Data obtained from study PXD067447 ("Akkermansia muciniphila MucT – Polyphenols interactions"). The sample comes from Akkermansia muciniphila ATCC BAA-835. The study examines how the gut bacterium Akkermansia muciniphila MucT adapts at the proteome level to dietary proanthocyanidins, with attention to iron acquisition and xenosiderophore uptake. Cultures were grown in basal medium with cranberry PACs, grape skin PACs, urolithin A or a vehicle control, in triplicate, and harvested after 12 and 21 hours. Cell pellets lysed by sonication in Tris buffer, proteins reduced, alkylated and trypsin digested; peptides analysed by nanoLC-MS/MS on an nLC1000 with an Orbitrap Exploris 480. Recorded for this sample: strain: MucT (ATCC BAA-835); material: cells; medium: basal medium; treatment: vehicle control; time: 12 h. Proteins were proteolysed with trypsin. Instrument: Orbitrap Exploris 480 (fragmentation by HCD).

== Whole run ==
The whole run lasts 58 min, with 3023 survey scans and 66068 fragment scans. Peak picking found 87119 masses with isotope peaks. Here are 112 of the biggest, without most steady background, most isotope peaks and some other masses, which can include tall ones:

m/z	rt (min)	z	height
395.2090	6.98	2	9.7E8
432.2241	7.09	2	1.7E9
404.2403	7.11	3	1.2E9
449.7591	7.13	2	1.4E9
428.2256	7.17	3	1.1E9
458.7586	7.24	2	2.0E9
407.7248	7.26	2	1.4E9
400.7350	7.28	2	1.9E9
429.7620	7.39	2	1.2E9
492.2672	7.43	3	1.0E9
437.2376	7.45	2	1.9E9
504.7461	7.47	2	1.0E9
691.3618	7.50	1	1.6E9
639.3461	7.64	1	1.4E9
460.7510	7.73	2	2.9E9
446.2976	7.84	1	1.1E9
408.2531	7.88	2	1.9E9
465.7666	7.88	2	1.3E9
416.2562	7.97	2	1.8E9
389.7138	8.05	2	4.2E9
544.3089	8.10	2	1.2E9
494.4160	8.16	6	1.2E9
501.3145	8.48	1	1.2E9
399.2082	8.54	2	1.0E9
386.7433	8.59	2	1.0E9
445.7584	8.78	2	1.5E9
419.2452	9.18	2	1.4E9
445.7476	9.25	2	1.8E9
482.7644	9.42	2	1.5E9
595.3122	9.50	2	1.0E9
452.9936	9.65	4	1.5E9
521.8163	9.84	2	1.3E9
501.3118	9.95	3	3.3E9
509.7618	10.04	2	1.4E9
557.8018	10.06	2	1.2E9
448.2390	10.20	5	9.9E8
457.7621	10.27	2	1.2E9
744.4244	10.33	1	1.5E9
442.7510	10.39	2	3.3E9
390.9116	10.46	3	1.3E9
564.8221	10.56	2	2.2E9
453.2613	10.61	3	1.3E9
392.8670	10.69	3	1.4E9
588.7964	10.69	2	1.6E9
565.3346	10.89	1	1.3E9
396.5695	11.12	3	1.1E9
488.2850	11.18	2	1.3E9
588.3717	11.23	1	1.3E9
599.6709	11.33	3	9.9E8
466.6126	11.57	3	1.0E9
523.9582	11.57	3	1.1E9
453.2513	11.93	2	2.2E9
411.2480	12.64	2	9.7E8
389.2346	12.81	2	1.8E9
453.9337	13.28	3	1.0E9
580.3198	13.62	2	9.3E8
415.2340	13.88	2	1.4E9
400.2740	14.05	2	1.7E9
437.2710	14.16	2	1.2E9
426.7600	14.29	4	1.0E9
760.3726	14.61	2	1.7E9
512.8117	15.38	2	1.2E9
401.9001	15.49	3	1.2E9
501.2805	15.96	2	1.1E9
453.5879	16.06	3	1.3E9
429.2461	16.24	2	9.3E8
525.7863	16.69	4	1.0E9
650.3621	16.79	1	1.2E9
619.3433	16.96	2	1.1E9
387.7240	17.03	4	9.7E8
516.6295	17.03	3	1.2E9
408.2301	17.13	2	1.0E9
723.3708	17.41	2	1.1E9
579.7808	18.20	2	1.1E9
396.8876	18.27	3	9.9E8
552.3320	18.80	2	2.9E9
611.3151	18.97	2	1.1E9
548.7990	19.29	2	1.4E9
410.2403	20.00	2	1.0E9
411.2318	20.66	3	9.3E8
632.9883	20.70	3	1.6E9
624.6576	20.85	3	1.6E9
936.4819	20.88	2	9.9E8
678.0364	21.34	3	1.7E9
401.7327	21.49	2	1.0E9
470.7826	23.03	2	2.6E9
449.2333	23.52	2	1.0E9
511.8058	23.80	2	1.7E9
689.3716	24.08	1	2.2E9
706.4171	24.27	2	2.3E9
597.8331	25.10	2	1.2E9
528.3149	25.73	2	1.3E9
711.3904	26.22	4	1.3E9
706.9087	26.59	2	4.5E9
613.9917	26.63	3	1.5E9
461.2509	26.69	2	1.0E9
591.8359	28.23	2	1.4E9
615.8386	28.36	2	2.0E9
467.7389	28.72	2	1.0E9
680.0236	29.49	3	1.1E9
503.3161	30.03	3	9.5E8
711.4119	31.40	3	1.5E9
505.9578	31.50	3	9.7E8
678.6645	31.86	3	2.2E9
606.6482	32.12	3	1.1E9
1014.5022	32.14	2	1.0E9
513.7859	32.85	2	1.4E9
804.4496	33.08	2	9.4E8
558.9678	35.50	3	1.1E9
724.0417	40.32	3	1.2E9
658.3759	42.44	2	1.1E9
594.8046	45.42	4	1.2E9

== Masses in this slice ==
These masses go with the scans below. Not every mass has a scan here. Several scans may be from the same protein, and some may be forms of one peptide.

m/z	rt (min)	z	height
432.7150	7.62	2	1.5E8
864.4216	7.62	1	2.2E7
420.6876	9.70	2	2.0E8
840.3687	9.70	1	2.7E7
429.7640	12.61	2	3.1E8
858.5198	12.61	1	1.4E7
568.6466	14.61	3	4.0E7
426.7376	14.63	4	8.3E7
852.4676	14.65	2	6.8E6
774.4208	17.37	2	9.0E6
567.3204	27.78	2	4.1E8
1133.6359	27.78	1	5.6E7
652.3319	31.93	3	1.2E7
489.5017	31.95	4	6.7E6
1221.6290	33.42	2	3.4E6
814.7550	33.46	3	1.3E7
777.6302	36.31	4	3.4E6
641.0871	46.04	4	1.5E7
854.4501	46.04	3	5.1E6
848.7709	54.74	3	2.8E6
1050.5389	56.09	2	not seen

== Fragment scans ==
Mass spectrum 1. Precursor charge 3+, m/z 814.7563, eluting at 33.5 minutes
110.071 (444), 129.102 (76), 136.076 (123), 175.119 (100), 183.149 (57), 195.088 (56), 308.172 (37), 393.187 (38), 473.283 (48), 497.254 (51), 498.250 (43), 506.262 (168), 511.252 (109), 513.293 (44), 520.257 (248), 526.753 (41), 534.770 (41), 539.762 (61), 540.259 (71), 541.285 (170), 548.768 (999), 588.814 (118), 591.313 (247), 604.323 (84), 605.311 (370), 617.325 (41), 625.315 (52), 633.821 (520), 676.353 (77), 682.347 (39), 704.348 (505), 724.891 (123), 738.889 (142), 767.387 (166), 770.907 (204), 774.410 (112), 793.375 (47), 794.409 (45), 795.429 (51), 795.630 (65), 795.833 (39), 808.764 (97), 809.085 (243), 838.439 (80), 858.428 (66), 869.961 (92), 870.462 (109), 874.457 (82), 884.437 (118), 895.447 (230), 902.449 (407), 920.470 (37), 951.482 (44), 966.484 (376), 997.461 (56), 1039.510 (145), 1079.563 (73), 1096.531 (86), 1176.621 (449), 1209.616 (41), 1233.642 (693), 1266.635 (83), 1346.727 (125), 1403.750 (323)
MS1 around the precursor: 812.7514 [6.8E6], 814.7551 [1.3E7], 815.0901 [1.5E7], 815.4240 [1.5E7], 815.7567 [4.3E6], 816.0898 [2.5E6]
Fragment annotation:
175.119 → y1
473.283 → y4
604.323 → y5
767.387 → y6
895.447 → y7
966.484 → y8
1079.563 → y9
1176.621 → y10
588.814 → y10++
1233.642 → y11
617.325 → y11++
1346.727 → y12
1403.750 → y13
770.907 → y14++
869.961 → y16++
951.482 → y17++
541.285 → b5
704.348 → b6
902.449 → b8
1039.510 → b9
520.257 → b9++
1096.531 → b10
548.768 → b10++
1209.616 → b11
605.311 → b11++
1266.635 → b12
633.821 → b12++
682.347 → b13++
738.889 → b14++
774.410 → b15++
838.439 → b16++
884.437 → b8-H2O
511.252 → b9-H2O++
539.762 → b10-H2O++
540.259 → b10-NH3++
513.293 → a5
676.353 → a6
874.457 → a8
809.085 → precursor-NH3+++
195.088 → int HG
308.172 → int HGL
393.187 → int PTHG
110.071 → immonium H
136.076 → immonium Y
870.462 → y16++ isotope
Interpretation: RNGNVYPTHGLGPIAQYMNLAR (near certain, 99%)

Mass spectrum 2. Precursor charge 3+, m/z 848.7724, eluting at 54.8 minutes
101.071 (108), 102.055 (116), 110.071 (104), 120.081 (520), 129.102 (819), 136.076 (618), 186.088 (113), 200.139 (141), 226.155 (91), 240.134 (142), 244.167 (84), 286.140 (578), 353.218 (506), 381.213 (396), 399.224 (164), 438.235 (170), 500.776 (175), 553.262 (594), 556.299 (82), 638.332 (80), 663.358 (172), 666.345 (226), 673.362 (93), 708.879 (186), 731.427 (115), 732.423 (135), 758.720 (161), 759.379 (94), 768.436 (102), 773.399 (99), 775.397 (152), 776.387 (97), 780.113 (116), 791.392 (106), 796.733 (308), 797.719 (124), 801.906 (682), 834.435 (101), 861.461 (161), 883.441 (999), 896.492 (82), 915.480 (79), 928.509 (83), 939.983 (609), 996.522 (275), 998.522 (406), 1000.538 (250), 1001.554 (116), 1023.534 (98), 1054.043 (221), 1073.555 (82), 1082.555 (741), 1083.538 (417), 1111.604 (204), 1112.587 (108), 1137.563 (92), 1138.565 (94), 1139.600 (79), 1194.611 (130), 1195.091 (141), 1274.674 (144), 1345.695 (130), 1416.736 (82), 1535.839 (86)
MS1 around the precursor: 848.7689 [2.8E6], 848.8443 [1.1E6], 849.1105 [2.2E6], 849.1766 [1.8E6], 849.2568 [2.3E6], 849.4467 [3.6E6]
Fragment annotation:
732.423 → y6
861.461 → y7
998.522 → y8
1111.604 → y9
556.299 → y9++
1274.674 → y10
1345.695 → y11
673.362 → y11++
1416.736 → y12
708.879 → y12++
773.399 → y13++
801.906 → y14++
883.441 → y15++
939.983 → y16++
996.522 → y17++
1054.043 → y18++
1082.555 → y19++
381.213 → b4
438.235 → b5
553.262 → b6
666.345 → b7
129.102 → y1-H2O
1073.555 → y19-H2O++
240.134 → a3
353.218 → a4
186.088 → int GQ
286.140 → int IGD
399.224 → int IGDL
101.071 → immonium Q
102.055 → immonium E
110.071 → immonium H
136.076 → immonium Y
Interpretation: (-17.03)-QGVIGDLLYGEAAYIHELRGQMK (near certain, 99%)

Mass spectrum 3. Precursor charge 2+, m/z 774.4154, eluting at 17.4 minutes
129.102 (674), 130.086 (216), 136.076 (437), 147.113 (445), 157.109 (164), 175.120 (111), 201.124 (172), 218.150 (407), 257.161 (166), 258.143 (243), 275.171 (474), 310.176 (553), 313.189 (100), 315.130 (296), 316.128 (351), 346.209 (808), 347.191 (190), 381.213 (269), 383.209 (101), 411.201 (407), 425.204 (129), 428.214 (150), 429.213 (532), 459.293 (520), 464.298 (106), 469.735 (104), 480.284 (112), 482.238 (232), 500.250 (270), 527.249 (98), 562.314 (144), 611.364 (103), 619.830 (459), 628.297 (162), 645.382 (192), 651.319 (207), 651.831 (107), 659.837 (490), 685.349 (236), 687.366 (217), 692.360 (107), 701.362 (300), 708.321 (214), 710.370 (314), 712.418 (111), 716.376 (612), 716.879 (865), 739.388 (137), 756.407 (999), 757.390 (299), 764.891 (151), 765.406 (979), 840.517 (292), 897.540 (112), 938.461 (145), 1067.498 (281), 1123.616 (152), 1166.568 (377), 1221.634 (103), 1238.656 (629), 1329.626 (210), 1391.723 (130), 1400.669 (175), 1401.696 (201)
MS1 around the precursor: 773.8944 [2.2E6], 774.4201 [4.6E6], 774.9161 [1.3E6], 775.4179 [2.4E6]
Fragment annotation:
147.113 → y1
310.176 → y2
425.204 → y3
708.321 → y6
1391.723 → y12
464.298 → b4
611.364 → b5
712.418 → b6
840.517 → b7
897.540 → b8
1123.616 → b10
562.314 → b10++
1238.656 → b11
619.830 → b11++
701.362 → b12++
129.102 → y1-H2O
130.086 → y1-NH3
1067.498 → y9-NH3
687.366 → y12-H2O++
1221.634 → b11-NH3
692.360 → b12-H2O++
765.406 → precursor-H2O++
136.076 → immonium Y
Interpretation: RPPIFTKGPEDYK (near certain, 99%)
Likely interfering peptide: DLPPRTEEEVYAK/2 at m/z 773.89, with y2 218.150, y3 381.213, y4 480.284, b8 938.461, b10 1166.568, b11 1329.626, b12 1400.669

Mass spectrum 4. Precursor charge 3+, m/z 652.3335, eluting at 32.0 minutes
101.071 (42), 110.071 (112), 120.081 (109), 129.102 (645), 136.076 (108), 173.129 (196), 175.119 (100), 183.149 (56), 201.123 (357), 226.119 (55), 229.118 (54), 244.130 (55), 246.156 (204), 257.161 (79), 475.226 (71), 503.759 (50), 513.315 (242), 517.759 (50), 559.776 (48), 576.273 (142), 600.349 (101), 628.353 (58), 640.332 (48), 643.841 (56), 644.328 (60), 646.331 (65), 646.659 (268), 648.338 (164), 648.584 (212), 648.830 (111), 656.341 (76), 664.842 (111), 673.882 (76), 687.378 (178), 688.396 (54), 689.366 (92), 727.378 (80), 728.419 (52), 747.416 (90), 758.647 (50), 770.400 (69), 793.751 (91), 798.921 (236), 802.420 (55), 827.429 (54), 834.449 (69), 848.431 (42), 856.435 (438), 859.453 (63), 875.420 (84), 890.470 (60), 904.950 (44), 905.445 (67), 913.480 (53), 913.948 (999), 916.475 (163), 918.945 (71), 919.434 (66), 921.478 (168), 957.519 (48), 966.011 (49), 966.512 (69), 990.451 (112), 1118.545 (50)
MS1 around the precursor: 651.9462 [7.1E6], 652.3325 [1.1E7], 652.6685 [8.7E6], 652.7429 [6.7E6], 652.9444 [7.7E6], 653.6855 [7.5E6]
Fragment annotation:
175.119 → y1
513.315 → y5
257.161 → y5++
600.349 → y6
687.378 → y7
834.449 → y8
921.478 → y9
673.882 → y13++
747.416 → y14++
798.921 → y15++
856.435 → y16++
913.948 → y17++
244.130 → b2
517.759 → b9++
904.950 → y17-H2O++
226.119 → b2-H2O
646.331 → precursor-H2O+++
646.659 → precursor-NH3+++
120.081 → immonium F
905.445 → y17-H2O++ isotope
Interpretation: KDDCFGRLVSFSSPALGR (near certain, 99%)

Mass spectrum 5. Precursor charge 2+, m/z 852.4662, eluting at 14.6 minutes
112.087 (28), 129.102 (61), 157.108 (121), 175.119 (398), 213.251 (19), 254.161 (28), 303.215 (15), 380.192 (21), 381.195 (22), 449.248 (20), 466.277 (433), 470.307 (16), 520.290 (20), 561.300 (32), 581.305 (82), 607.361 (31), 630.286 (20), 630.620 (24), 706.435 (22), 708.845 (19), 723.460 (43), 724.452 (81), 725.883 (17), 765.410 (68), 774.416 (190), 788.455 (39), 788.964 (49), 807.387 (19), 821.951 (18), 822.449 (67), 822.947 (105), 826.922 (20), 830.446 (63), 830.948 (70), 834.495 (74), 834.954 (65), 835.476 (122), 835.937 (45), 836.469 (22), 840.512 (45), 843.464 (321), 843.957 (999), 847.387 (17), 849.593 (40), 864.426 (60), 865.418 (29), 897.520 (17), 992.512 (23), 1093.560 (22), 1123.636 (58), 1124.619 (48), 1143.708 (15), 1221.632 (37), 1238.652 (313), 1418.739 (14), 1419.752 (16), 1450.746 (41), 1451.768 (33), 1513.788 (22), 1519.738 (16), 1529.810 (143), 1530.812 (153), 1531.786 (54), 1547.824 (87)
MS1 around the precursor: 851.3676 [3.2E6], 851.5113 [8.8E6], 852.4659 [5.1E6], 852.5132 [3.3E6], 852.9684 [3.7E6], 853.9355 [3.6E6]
Compared with scan 3, this peptide measures about 156.10 Da heavier. The peaks in common include that scan's b7, b8, b10 and b11. Shifted by that mass: that scan's y1 to 303.215 (y2 here), y2 to 466.277 (y3 here), y3 to 581.305 (y4 here), y6 to 864.426 (y7 here), y12 to 1547.824 (y13 here).
Fragment annotation:
175.119 → y1
303.215 → y2
466.277 → y3
581.305 → y4
807.387 → y6
864.426 → y7
992.512 → y8
1093.560 → y9
1450.746 → y12
725.883 → y12++
1547.824 → y13
774.416 → y13++
254.161 → b2
840.512 → b7
897.520 → b8
1123.636 → b10
1238.652 → b11
1529.810 → b13
765.410 → b13++
157.108 → y1-H2O
449.248 → y3-NH3
847.387 → y7-NH3
1530.812 → y13-NH3
1221.632 → b11-NH3
843.464 → precursor-H2O++
843.957 → precursor-NH3++
112.087 → immonium R-NH3
Interpretation: RPPIFTKGPEDYKR (near certain, 99%)

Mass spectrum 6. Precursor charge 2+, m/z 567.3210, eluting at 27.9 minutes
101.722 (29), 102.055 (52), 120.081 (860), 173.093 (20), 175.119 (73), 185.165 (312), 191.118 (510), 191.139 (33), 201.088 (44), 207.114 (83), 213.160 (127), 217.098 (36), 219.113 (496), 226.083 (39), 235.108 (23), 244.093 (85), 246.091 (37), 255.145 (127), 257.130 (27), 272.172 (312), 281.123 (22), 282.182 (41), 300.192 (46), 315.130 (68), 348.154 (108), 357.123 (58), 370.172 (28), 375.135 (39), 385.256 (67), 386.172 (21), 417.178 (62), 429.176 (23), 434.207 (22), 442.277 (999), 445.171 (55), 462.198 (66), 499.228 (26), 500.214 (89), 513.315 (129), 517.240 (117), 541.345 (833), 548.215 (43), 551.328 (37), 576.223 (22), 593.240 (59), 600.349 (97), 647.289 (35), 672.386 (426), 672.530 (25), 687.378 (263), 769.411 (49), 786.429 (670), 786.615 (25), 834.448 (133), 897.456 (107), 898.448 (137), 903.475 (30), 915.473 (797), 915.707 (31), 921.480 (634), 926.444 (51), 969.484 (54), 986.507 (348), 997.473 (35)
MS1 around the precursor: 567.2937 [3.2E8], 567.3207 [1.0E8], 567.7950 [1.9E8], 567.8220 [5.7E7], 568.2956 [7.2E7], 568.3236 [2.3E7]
Against scan 4, this peptide measures about 821.35 Da lighter. The peaks in common include that scan's y1, y5, y6, y7, y8 and y9.
Fragment annotation:
175.119 → y1
513.315 → y5
600.349 → y6
687.378 → y7
834.448 → y8
921.480 → y9
213.160 → b2
300.192 → b3
903.475 → y9-H2O
282.182 → b3-H2O
185.165 → a2
120.081 → immonium F
Interpretation: LVSFSSPALGR (very likely, 95%)
Likely interfering peptide: FAENMVGLPR/2 at m/z 567.30, with b2 219.113, y2 272.172, b3 348.154, y3 385.256, y4 442.277, b4 462.198, y5 541.345, b5 593.240, y6 672.386, y7 786.429, y8 915.473, y9 986.507

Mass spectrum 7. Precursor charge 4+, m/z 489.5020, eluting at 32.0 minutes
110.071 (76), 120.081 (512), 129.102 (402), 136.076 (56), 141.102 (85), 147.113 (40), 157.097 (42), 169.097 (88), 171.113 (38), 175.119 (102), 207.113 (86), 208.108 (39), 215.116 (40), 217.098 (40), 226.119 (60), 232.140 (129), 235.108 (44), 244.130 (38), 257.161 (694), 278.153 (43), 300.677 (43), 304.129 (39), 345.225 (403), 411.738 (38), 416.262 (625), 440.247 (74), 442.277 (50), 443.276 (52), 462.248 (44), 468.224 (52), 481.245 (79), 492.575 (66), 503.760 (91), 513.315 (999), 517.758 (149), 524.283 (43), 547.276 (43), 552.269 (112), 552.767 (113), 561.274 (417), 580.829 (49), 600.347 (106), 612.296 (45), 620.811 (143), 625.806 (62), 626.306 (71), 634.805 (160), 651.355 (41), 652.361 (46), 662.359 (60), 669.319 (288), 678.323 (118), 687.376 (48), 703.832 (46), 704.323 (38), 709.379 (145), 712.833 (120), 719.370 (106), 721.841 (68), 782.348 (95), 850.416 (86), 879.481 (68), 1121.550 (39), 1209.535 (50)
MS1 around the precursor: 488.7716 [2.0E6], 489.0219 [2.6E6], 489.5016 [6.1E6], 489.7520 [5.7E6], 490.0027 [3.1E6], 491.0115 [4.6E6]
Same neutral mass as scan 4, in a different charge state and at about the same time. The peaks in common include scan 4's b2, b9++, y1, y5, y5++, y6 and y7.
Fragment annotation:
175.119 → y1
232.140 → y2
345.225 → y3
416.262 → y4
513.315 → y5
257.161 → y5++
600.347 → y6
300.677 → y6++
687.376 → y7
244.130 → b2
468.224 → b8++
517.758 → b9++
1121.550 → b10
561.274 → b10++
634.805 → b11++
678.323 → b12++
721.841 → b13++
215.116 → y2-NH3
226.119 → b2-H2O
552.269 → b10-H2O++
625.806 → b11-H2O++
669.319 → b12-H2O++
712.833 → b13-H2O++
141.102 → int PA-CO
169.097 → int PA
171.113 → int LG
207.113 → int SF-CO
217.098 → int SF-H2O
235.108 → int SF
120.081 → immonium F
552.767 → b10-H2O++ isotope
626.306 → b11-H2O++ isotope
Interpretation: KDDCFGRLVSFSSPALGR (near certain, 99%)

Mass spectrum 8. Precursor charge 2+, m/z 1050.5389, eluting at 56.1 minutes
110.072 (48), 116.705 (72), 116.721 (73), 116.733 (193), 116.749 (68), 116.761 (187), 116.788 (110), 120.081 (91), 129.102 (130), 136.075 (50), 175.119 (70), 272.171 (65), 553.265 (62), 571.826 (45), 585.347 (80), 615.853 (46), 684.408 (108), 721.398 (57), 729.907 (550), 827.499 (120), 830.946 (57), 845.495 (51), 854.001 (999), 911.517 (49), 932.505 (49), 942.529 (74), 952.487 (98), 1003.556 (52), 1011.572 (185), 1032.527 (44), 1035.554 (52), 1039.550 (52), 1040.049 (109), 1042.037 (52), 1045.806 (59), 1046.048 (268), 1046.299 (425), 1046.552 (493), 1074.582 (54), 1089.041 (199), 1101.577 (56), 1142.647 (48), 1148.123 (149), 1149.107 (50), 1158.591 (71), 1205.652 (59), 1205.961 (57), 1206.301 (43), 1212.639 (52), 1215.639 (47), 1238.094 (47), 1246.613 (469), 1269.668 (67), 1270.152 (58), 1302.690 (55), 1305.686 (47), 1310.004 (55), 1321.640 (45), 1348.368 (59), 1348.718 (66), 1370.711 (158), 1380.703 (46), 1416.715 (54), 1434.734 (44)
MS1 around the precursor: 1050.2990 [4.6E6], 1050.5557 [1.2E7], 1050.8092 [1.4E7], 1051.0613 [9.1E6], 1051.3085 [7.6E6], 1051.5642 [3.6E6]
Fragment annotation:
175.119 → y1
1101.577 → y9
1158.591 → y10
1321.640 → y11
1434.734 → y12
553.265 → b6
1416.715 → y12-H2O
1042.037 → precursor-NH3++
110.072 → immonium H
136.075 → immonium Y
Interpretation: (-17.03)-QGVIGDLLYGEAAYIHELR (very likely, 90%)

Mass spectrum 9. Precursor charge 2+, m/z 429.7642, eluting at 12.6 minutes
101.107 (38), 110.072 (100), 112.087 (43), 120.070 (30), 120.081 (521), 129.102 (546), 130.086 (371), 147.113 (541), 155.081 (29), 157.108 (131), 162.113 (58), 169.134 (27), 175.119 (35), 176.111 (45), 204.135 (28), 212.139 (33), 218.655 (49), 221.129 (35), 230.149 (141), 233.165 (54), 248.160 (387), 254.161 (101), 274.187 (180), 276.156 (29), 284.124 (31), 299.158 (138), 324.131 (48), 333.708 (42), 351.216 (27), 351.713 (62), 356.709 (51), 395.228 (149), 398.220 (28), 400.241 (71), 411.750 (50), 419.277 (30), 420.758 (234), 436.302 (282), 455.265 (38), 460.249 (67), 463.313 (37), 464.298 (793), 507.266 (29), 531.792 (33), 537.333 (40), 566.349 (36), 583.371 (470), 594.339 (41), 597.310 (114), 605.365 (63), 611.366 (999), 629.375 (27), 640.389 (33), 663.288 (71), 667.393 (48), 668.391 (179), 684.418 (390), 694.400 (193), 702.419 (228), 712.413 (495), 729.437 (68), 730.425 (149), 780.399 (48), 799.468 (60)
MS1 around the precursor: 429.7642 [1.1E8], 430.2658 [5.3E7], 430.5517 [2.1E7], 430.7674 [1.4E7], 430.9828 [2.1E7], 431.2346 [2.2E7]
Compared with scan 3, this peptide measures about 689.30 Da lighter. Recurring here: that scan's b4, b5, b6 and y1. Shifted by that mass, divided by the ion's charge: scan 3's b12++ to 356.709 (b6++ here), y12 to 702.419 (y6 here).
Fragment annotation:
147.113 → y1
248.160 → y2
395.228 → y3
605.365 → y5
702.419 → y6
351.713 → y6++
254.161 → b2
351.216 → b3
464.298 → b4
611.366 → b5
712.413 → b6
356.709 → b6++
129.102 → y1-H2O
130.086 → y1-NH3
230.149 → y2-H2O
594.339 → b5-NH3
694.400 → b6-H2O
436.302 → a4
583.371 → a5
684.418 → a6
420.758 → precursor-H2O++
455.265 → int PPIF
101.107 → immonium K
112.087 → immonium R-NH3
120.081 → immonium F
Interpretation: RPPIFTK (near certain, 99%)

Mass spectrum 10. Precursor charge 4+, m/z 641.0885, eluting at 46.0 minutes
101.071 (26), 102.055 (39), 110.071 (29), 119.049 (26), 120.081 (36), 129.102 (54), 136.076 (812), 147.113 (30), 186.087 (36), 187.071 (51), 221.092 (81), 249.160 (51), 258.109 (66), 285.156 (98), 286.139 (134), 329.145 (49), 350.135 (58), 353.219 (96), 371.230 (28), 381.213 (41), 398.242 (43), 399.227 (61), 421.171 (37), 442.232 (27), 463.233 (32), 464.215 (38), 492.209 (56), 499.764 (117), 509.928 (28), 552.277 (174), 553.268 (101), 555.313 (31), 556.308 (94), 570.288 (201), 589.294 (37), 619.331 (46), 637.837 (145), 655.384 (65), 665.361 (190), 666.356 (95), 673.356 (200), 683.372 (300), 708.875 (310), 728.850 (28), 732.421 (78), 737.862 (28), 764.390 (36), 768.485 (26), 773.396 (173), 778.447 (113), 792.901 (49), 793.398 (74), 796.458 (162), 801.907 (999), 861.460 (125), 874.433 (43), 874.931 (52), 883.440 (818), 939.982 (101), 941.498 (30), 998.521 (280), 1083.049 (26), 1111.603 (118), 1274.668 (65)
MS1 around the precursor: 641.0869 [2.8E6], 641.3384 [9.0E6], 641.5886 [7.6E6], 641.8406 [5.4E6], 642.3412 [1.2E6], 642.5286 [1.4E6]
Relative to scan 2, this peptide measures about 17.03 Da heavier. Recurring here: scan 2's y9++, y10, y11++, y12++, y13++, y14++, y15++ and y16++. Moved by the same mass: scan 2's b4 to 398.242, b6 to 570.288, b7 to 683.372.
Fragment annotation:
147.113 → y1
463.233 → y4
619.331 → y5
732.421 → y6
861.460 → y7
998.521 → y8
499.764 → y8++
1111.603 → y9
556.308 → y9++
1274.668 → y10
637.837 → y10++
673.356 → y11++
708.875 → y12++
773.396 → y13++
801.907 → y14++
883.440 → y15++
589.294 → y15+++
939.982 → y16++
186.087 → b2
285.156 → b3
398.242 → b4
570.288 → b6
683.372 → b7
796.458 → b8
129.102 → y1-H2O
764.390 → y13-H2O++
792.901 → y14-H2O++
793.398 → y14-NH3++
874.433 → y15-H2O++
874.931 → y15-NH3++
381.213 → b4-NH3
552.277 → b6-H2O
665.361 → b7-H2O
778.447 → b8-H2O
101.071 → a1
187.071 → int GE
221.092 → int YG
258.109 → int GEA
286.139 → int IGD
329.145 → int GEAA
350.135 → int YGE
399.227 → int IGDL
421.171 → int YGEA
102.055 → immonium E
110.071 → immonium H
136.076 → immonium Y
Interpretation: QGVIGDLLYGEAAYIHELRGQMK (near certain, 99%)

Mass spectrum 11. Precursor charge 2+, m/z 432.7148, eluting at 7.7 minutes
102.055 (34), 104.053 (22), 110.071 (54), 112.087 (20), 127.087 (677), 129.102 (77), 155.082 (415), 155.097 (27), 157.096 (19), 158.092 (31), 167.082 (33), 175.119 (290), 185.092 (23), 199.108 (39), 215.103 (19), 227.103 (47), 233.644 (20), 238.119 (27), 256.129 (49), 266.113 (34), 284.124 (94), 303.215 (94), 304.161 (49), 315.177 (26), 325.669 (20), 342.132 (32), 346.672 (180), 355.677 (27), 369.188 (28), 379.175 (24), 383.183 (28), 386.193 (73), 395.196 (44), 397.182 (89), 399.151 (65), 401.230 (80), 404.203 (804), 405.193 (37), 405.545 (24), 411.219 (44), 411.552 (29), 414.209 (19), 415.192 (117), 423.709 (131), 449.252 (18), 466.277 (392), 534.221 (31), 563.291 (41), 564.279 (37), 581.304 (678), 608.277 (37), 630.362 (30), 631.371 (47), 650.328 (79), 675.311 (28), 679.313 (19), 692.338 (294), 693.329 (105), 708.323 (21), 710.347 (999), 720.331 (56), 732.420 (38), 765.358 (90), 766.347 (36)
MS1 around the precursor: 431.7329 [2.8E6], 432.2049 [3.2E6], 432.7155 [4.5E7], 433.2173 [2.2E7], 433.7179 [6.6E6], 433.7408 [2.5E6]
Relative to scan 5, this peptide measures about 839.50 Da lighter. Shared peaks include that scan's y1, y2, y3 and y4. Shifted by that mass: that scan's b11 to 399.151 (b4 here).
Fragment annotation:
175.119 → y1
303.215 → y2
466.277 → y3
581.304 → y4
710.347 → y5
355.677 → y5++
404.203 → y6++
155.082 → b2
284.124 → b3
399.151 → b4
158.092 → y1-NH3
449.252 → y3-NH3
563.291 → y4-H2O
564.279 → y4-NH3
692.338 → y5-H2O
346.672 → y5-H2O++
395.196 → y6-H2O++
266.113 → b3-H2O
127.087 → a2
256.129 → a3
423.709 → precursor-H2O++
199.108 → int PE-CO
227.103 → int PE
342.132 → int PED
102.055 → immonium E
112.087 → immonium R-NH3
Interpretation: GPEDYKR (near certain, 99%)

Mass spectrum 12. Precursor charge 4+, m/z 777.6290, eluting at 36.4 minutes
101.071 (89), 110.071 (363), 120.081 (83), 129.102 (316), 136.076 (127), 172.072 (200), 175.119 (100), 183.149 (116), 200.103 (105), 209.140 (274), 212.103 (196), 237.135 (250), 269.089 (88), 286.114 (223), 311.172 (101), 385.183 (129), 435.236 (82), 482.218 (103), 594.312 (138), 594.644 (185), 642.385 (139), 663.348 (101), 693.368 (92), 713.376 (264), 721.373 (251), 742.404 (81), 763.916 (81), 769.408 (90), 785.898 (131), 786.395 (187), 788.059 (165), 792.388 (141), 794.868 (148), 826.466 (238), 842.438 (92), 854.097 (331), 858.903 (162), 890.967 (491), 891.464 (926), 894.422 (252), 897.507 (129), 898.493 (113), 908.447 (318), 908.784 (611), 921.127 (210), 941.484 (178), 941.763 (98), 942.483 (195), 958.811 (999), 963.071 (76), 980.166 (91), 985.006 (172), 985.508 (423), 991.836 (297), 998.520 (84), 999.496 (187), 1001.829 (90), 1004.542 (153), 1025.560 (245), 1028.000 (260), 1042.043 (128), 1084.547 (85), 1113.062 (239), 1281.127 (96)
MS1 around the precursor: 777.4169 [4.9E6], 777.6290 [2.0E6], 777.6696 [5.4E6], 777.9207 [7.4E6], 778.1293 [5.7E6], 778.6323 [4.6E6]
Fragment annotation:
175.119 → y1
482.218 → y4
794.868 → y13++
858.903 → y14++
894.422 → y15++
999.496 → y17++
1028.000 → y18++
1084.547 → y19++
1113.062 → y20++
788.059 → y21+++
854.097 → y23+++
908.447 → y24+++
941.484 → y25+++
172.072 → b2
286.114 → b3
385.183 → b4
269.089 → b3-NH3
101.071 → immonium Q
110.071 → immonium H
120.081 → immonium F
136.076 → immonium Y
908.784 → y24+++ isotope
Interpretation: NGNVYPTHGLGPIAQYMNLARKDDCFGR (near certain, 99%)

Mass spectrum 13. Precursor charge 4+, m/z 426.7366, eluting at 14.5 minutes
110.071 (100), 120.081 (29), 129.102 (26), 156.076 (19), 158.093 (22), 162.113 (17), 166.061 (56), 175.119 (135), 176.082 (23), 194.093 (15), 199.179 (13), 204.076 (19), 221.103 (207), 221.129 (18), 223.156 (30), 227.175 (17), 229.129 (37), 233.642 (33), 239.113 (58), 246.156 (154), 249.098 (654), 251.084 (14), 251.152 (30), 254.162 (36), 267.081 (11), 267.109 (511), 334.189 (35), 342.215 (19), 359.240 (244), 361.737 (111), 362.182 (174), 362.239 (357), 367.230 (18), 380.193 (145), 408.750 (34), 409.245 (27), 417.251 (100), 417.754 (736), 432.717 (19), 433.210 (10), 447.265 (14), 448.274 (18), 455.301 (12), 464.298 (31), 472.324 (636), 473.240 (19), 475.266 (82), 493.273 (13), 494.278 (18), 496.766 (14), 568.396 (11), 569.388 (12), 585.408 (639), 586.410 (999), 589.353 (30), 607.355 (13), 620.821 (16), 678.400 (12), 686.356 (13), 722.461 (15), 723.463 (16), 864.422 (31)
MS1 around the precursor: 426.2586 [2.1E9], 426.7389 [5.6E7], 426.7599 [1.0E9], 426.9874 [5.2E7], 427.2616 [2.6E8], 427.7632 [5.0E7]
Same neutral mass as scan 5, at another charge and at about the same time. Shared peaks include that scan's b2, y1 and y7.
Fragment annotation:
175.119 → y1
233.642 → y3++
864.422 → y7
432.717 → y7++
496.766 → y8++
620.821 → y10++
254.162 → b2
464.298 → b4
158.093 → y1-NH3
334.189 → b3-NH3
447.265 → b4-NH3
120.081 → immonium F
Interpretation: RPPIFTKGPEDYKR (very likely, 90%)
Likely interfering peptide: EHILLAR/2 at m/z 426.26, with y2 246.156, b2 267.109, y3 359.240, b3 380.193, y4 472.324, y5 585.408

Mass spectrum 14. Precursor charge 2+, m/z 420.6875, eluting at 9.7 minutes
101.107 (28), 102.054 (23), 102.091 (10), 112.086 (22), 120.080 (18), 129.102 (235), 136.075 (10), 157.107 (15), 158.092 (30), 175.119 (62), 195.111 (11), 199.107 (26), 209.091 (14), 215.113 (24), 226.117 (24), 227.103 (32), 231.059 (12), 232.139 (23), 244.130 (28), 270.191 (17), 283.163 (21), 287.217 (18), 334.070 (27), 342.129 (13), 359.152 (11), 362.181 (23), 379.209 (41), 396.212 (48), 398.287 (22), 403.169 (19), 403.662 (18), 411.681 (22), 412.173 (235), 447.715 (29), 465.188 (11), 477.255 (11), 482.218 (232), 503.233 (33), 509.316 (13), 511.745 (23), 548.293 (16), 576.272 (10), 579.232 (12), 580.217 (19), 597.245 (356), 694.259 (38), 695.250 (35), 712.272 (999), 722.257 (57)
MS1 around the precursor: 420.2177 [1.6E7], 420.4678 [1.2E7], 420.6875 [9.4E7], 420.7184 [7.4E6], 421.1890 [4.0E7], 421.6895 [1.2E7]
Against scan 7, this peptide measures about 1114.62 Da lighter. Shared peaks include that scan's b2, y1 and y2.
Fragment annotation:
175.119 → y1
232.139 → y2
379.209 → y3
482.218 → y4
597.245 → y5
712.272 → y6
244.130 → b2
359.152 → b3
157.107 → y1-H2O
158.092 → y1-NH3
215.113 → y2-NH3
362.181 → y3-NH3
465.188 → y4-NH3
579.232 → y5-H2O
580.217 → y5-NH3
694.259 → y6-H2O
695.250 → y6-NH3
226.117 → b2-H2O
227.103 → b2-NH3
342.129 → b3-NH3
101.107 → a1
411.681 → precursor-H2O++
412.173 → precursor-NH3++
231.059 → int DD
334.070 → int DDC
112.086 → immonium R-NH3
120.080 → immonium F
Interpretation: KDDCFGR (near certain, 99%)

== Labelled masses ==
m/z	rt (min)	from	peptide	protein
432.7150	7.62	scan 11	GPEDYKR	Amuc_0017
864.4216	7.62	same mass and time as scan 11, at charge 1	GPEDYKR	Amuc_0017
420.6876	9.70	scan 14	KDDCFGR	Amuc_0017
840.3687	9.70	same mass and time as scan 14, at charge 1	KDDCFGR	Amuc_0017
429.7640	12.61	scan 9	RPPIFTK	Amuc_0017
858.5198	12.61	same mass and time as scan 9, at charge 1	RPPIFTK	Amuc_0017
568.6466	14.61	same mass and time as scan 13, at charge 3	RPPIFTKGPEDYKR	Amuc_0017
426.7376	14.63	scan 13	RPPIFTKGPEDYKR	Amuc_0017
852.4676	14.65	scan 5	RPPIFTKGPEDYKR	Amuc_0017
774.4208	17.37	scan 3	RPPIFTKGPEDYK	Amuc_0017
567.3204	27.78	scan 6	LVSFSSPALGR	Amuc_0017
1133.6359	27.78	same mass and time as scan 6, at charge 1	LVSFSSPALGR	Amuc_0017
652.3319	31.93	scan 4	KDDCFGRLVSFSSPALGR	Amuc_0017
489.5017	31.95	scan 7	KDDCFGRLVSFSSPALGR	Amuc_0017
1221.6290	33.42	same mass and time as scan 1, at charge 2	RNGNVYPTHGLGPIAQYMNLAR	Amuc_0017
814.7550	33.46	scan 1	RNGNVYPTHGLGPIAQYMNLAR	Amuc_0017
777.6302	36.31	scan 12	NGNVYPTHGLGPIAQYMNLARKDDCFGR	Amuc_0017
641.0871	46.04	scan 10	QGVIGDLLYGEAAYIHELRGQMK	Amuc_0017
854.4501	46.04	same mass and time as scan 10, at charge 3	QGVIGDLLYGEAAYIHELRGQMK	Amuc_0017
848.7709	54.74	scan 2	(-17.03)-QGVIGDLLYGEAAYIHELRGQMK	Amuc_0017
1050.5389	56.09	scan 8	(-17.03)-QGVIGDLLYGEAAYIHELR	Amuc_0017

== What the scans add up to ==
- Scans 1, 2, 3, 4, 5, 6, 7, 8, 9, 10, 11, 12, 13 and 14: 11 peptides of Glycosyl hydrolase family 109 protein 1 (Amuc_0017, B2UL75). These scans cover residues 126-139, 220-242 and 259-298 of its 481 residues.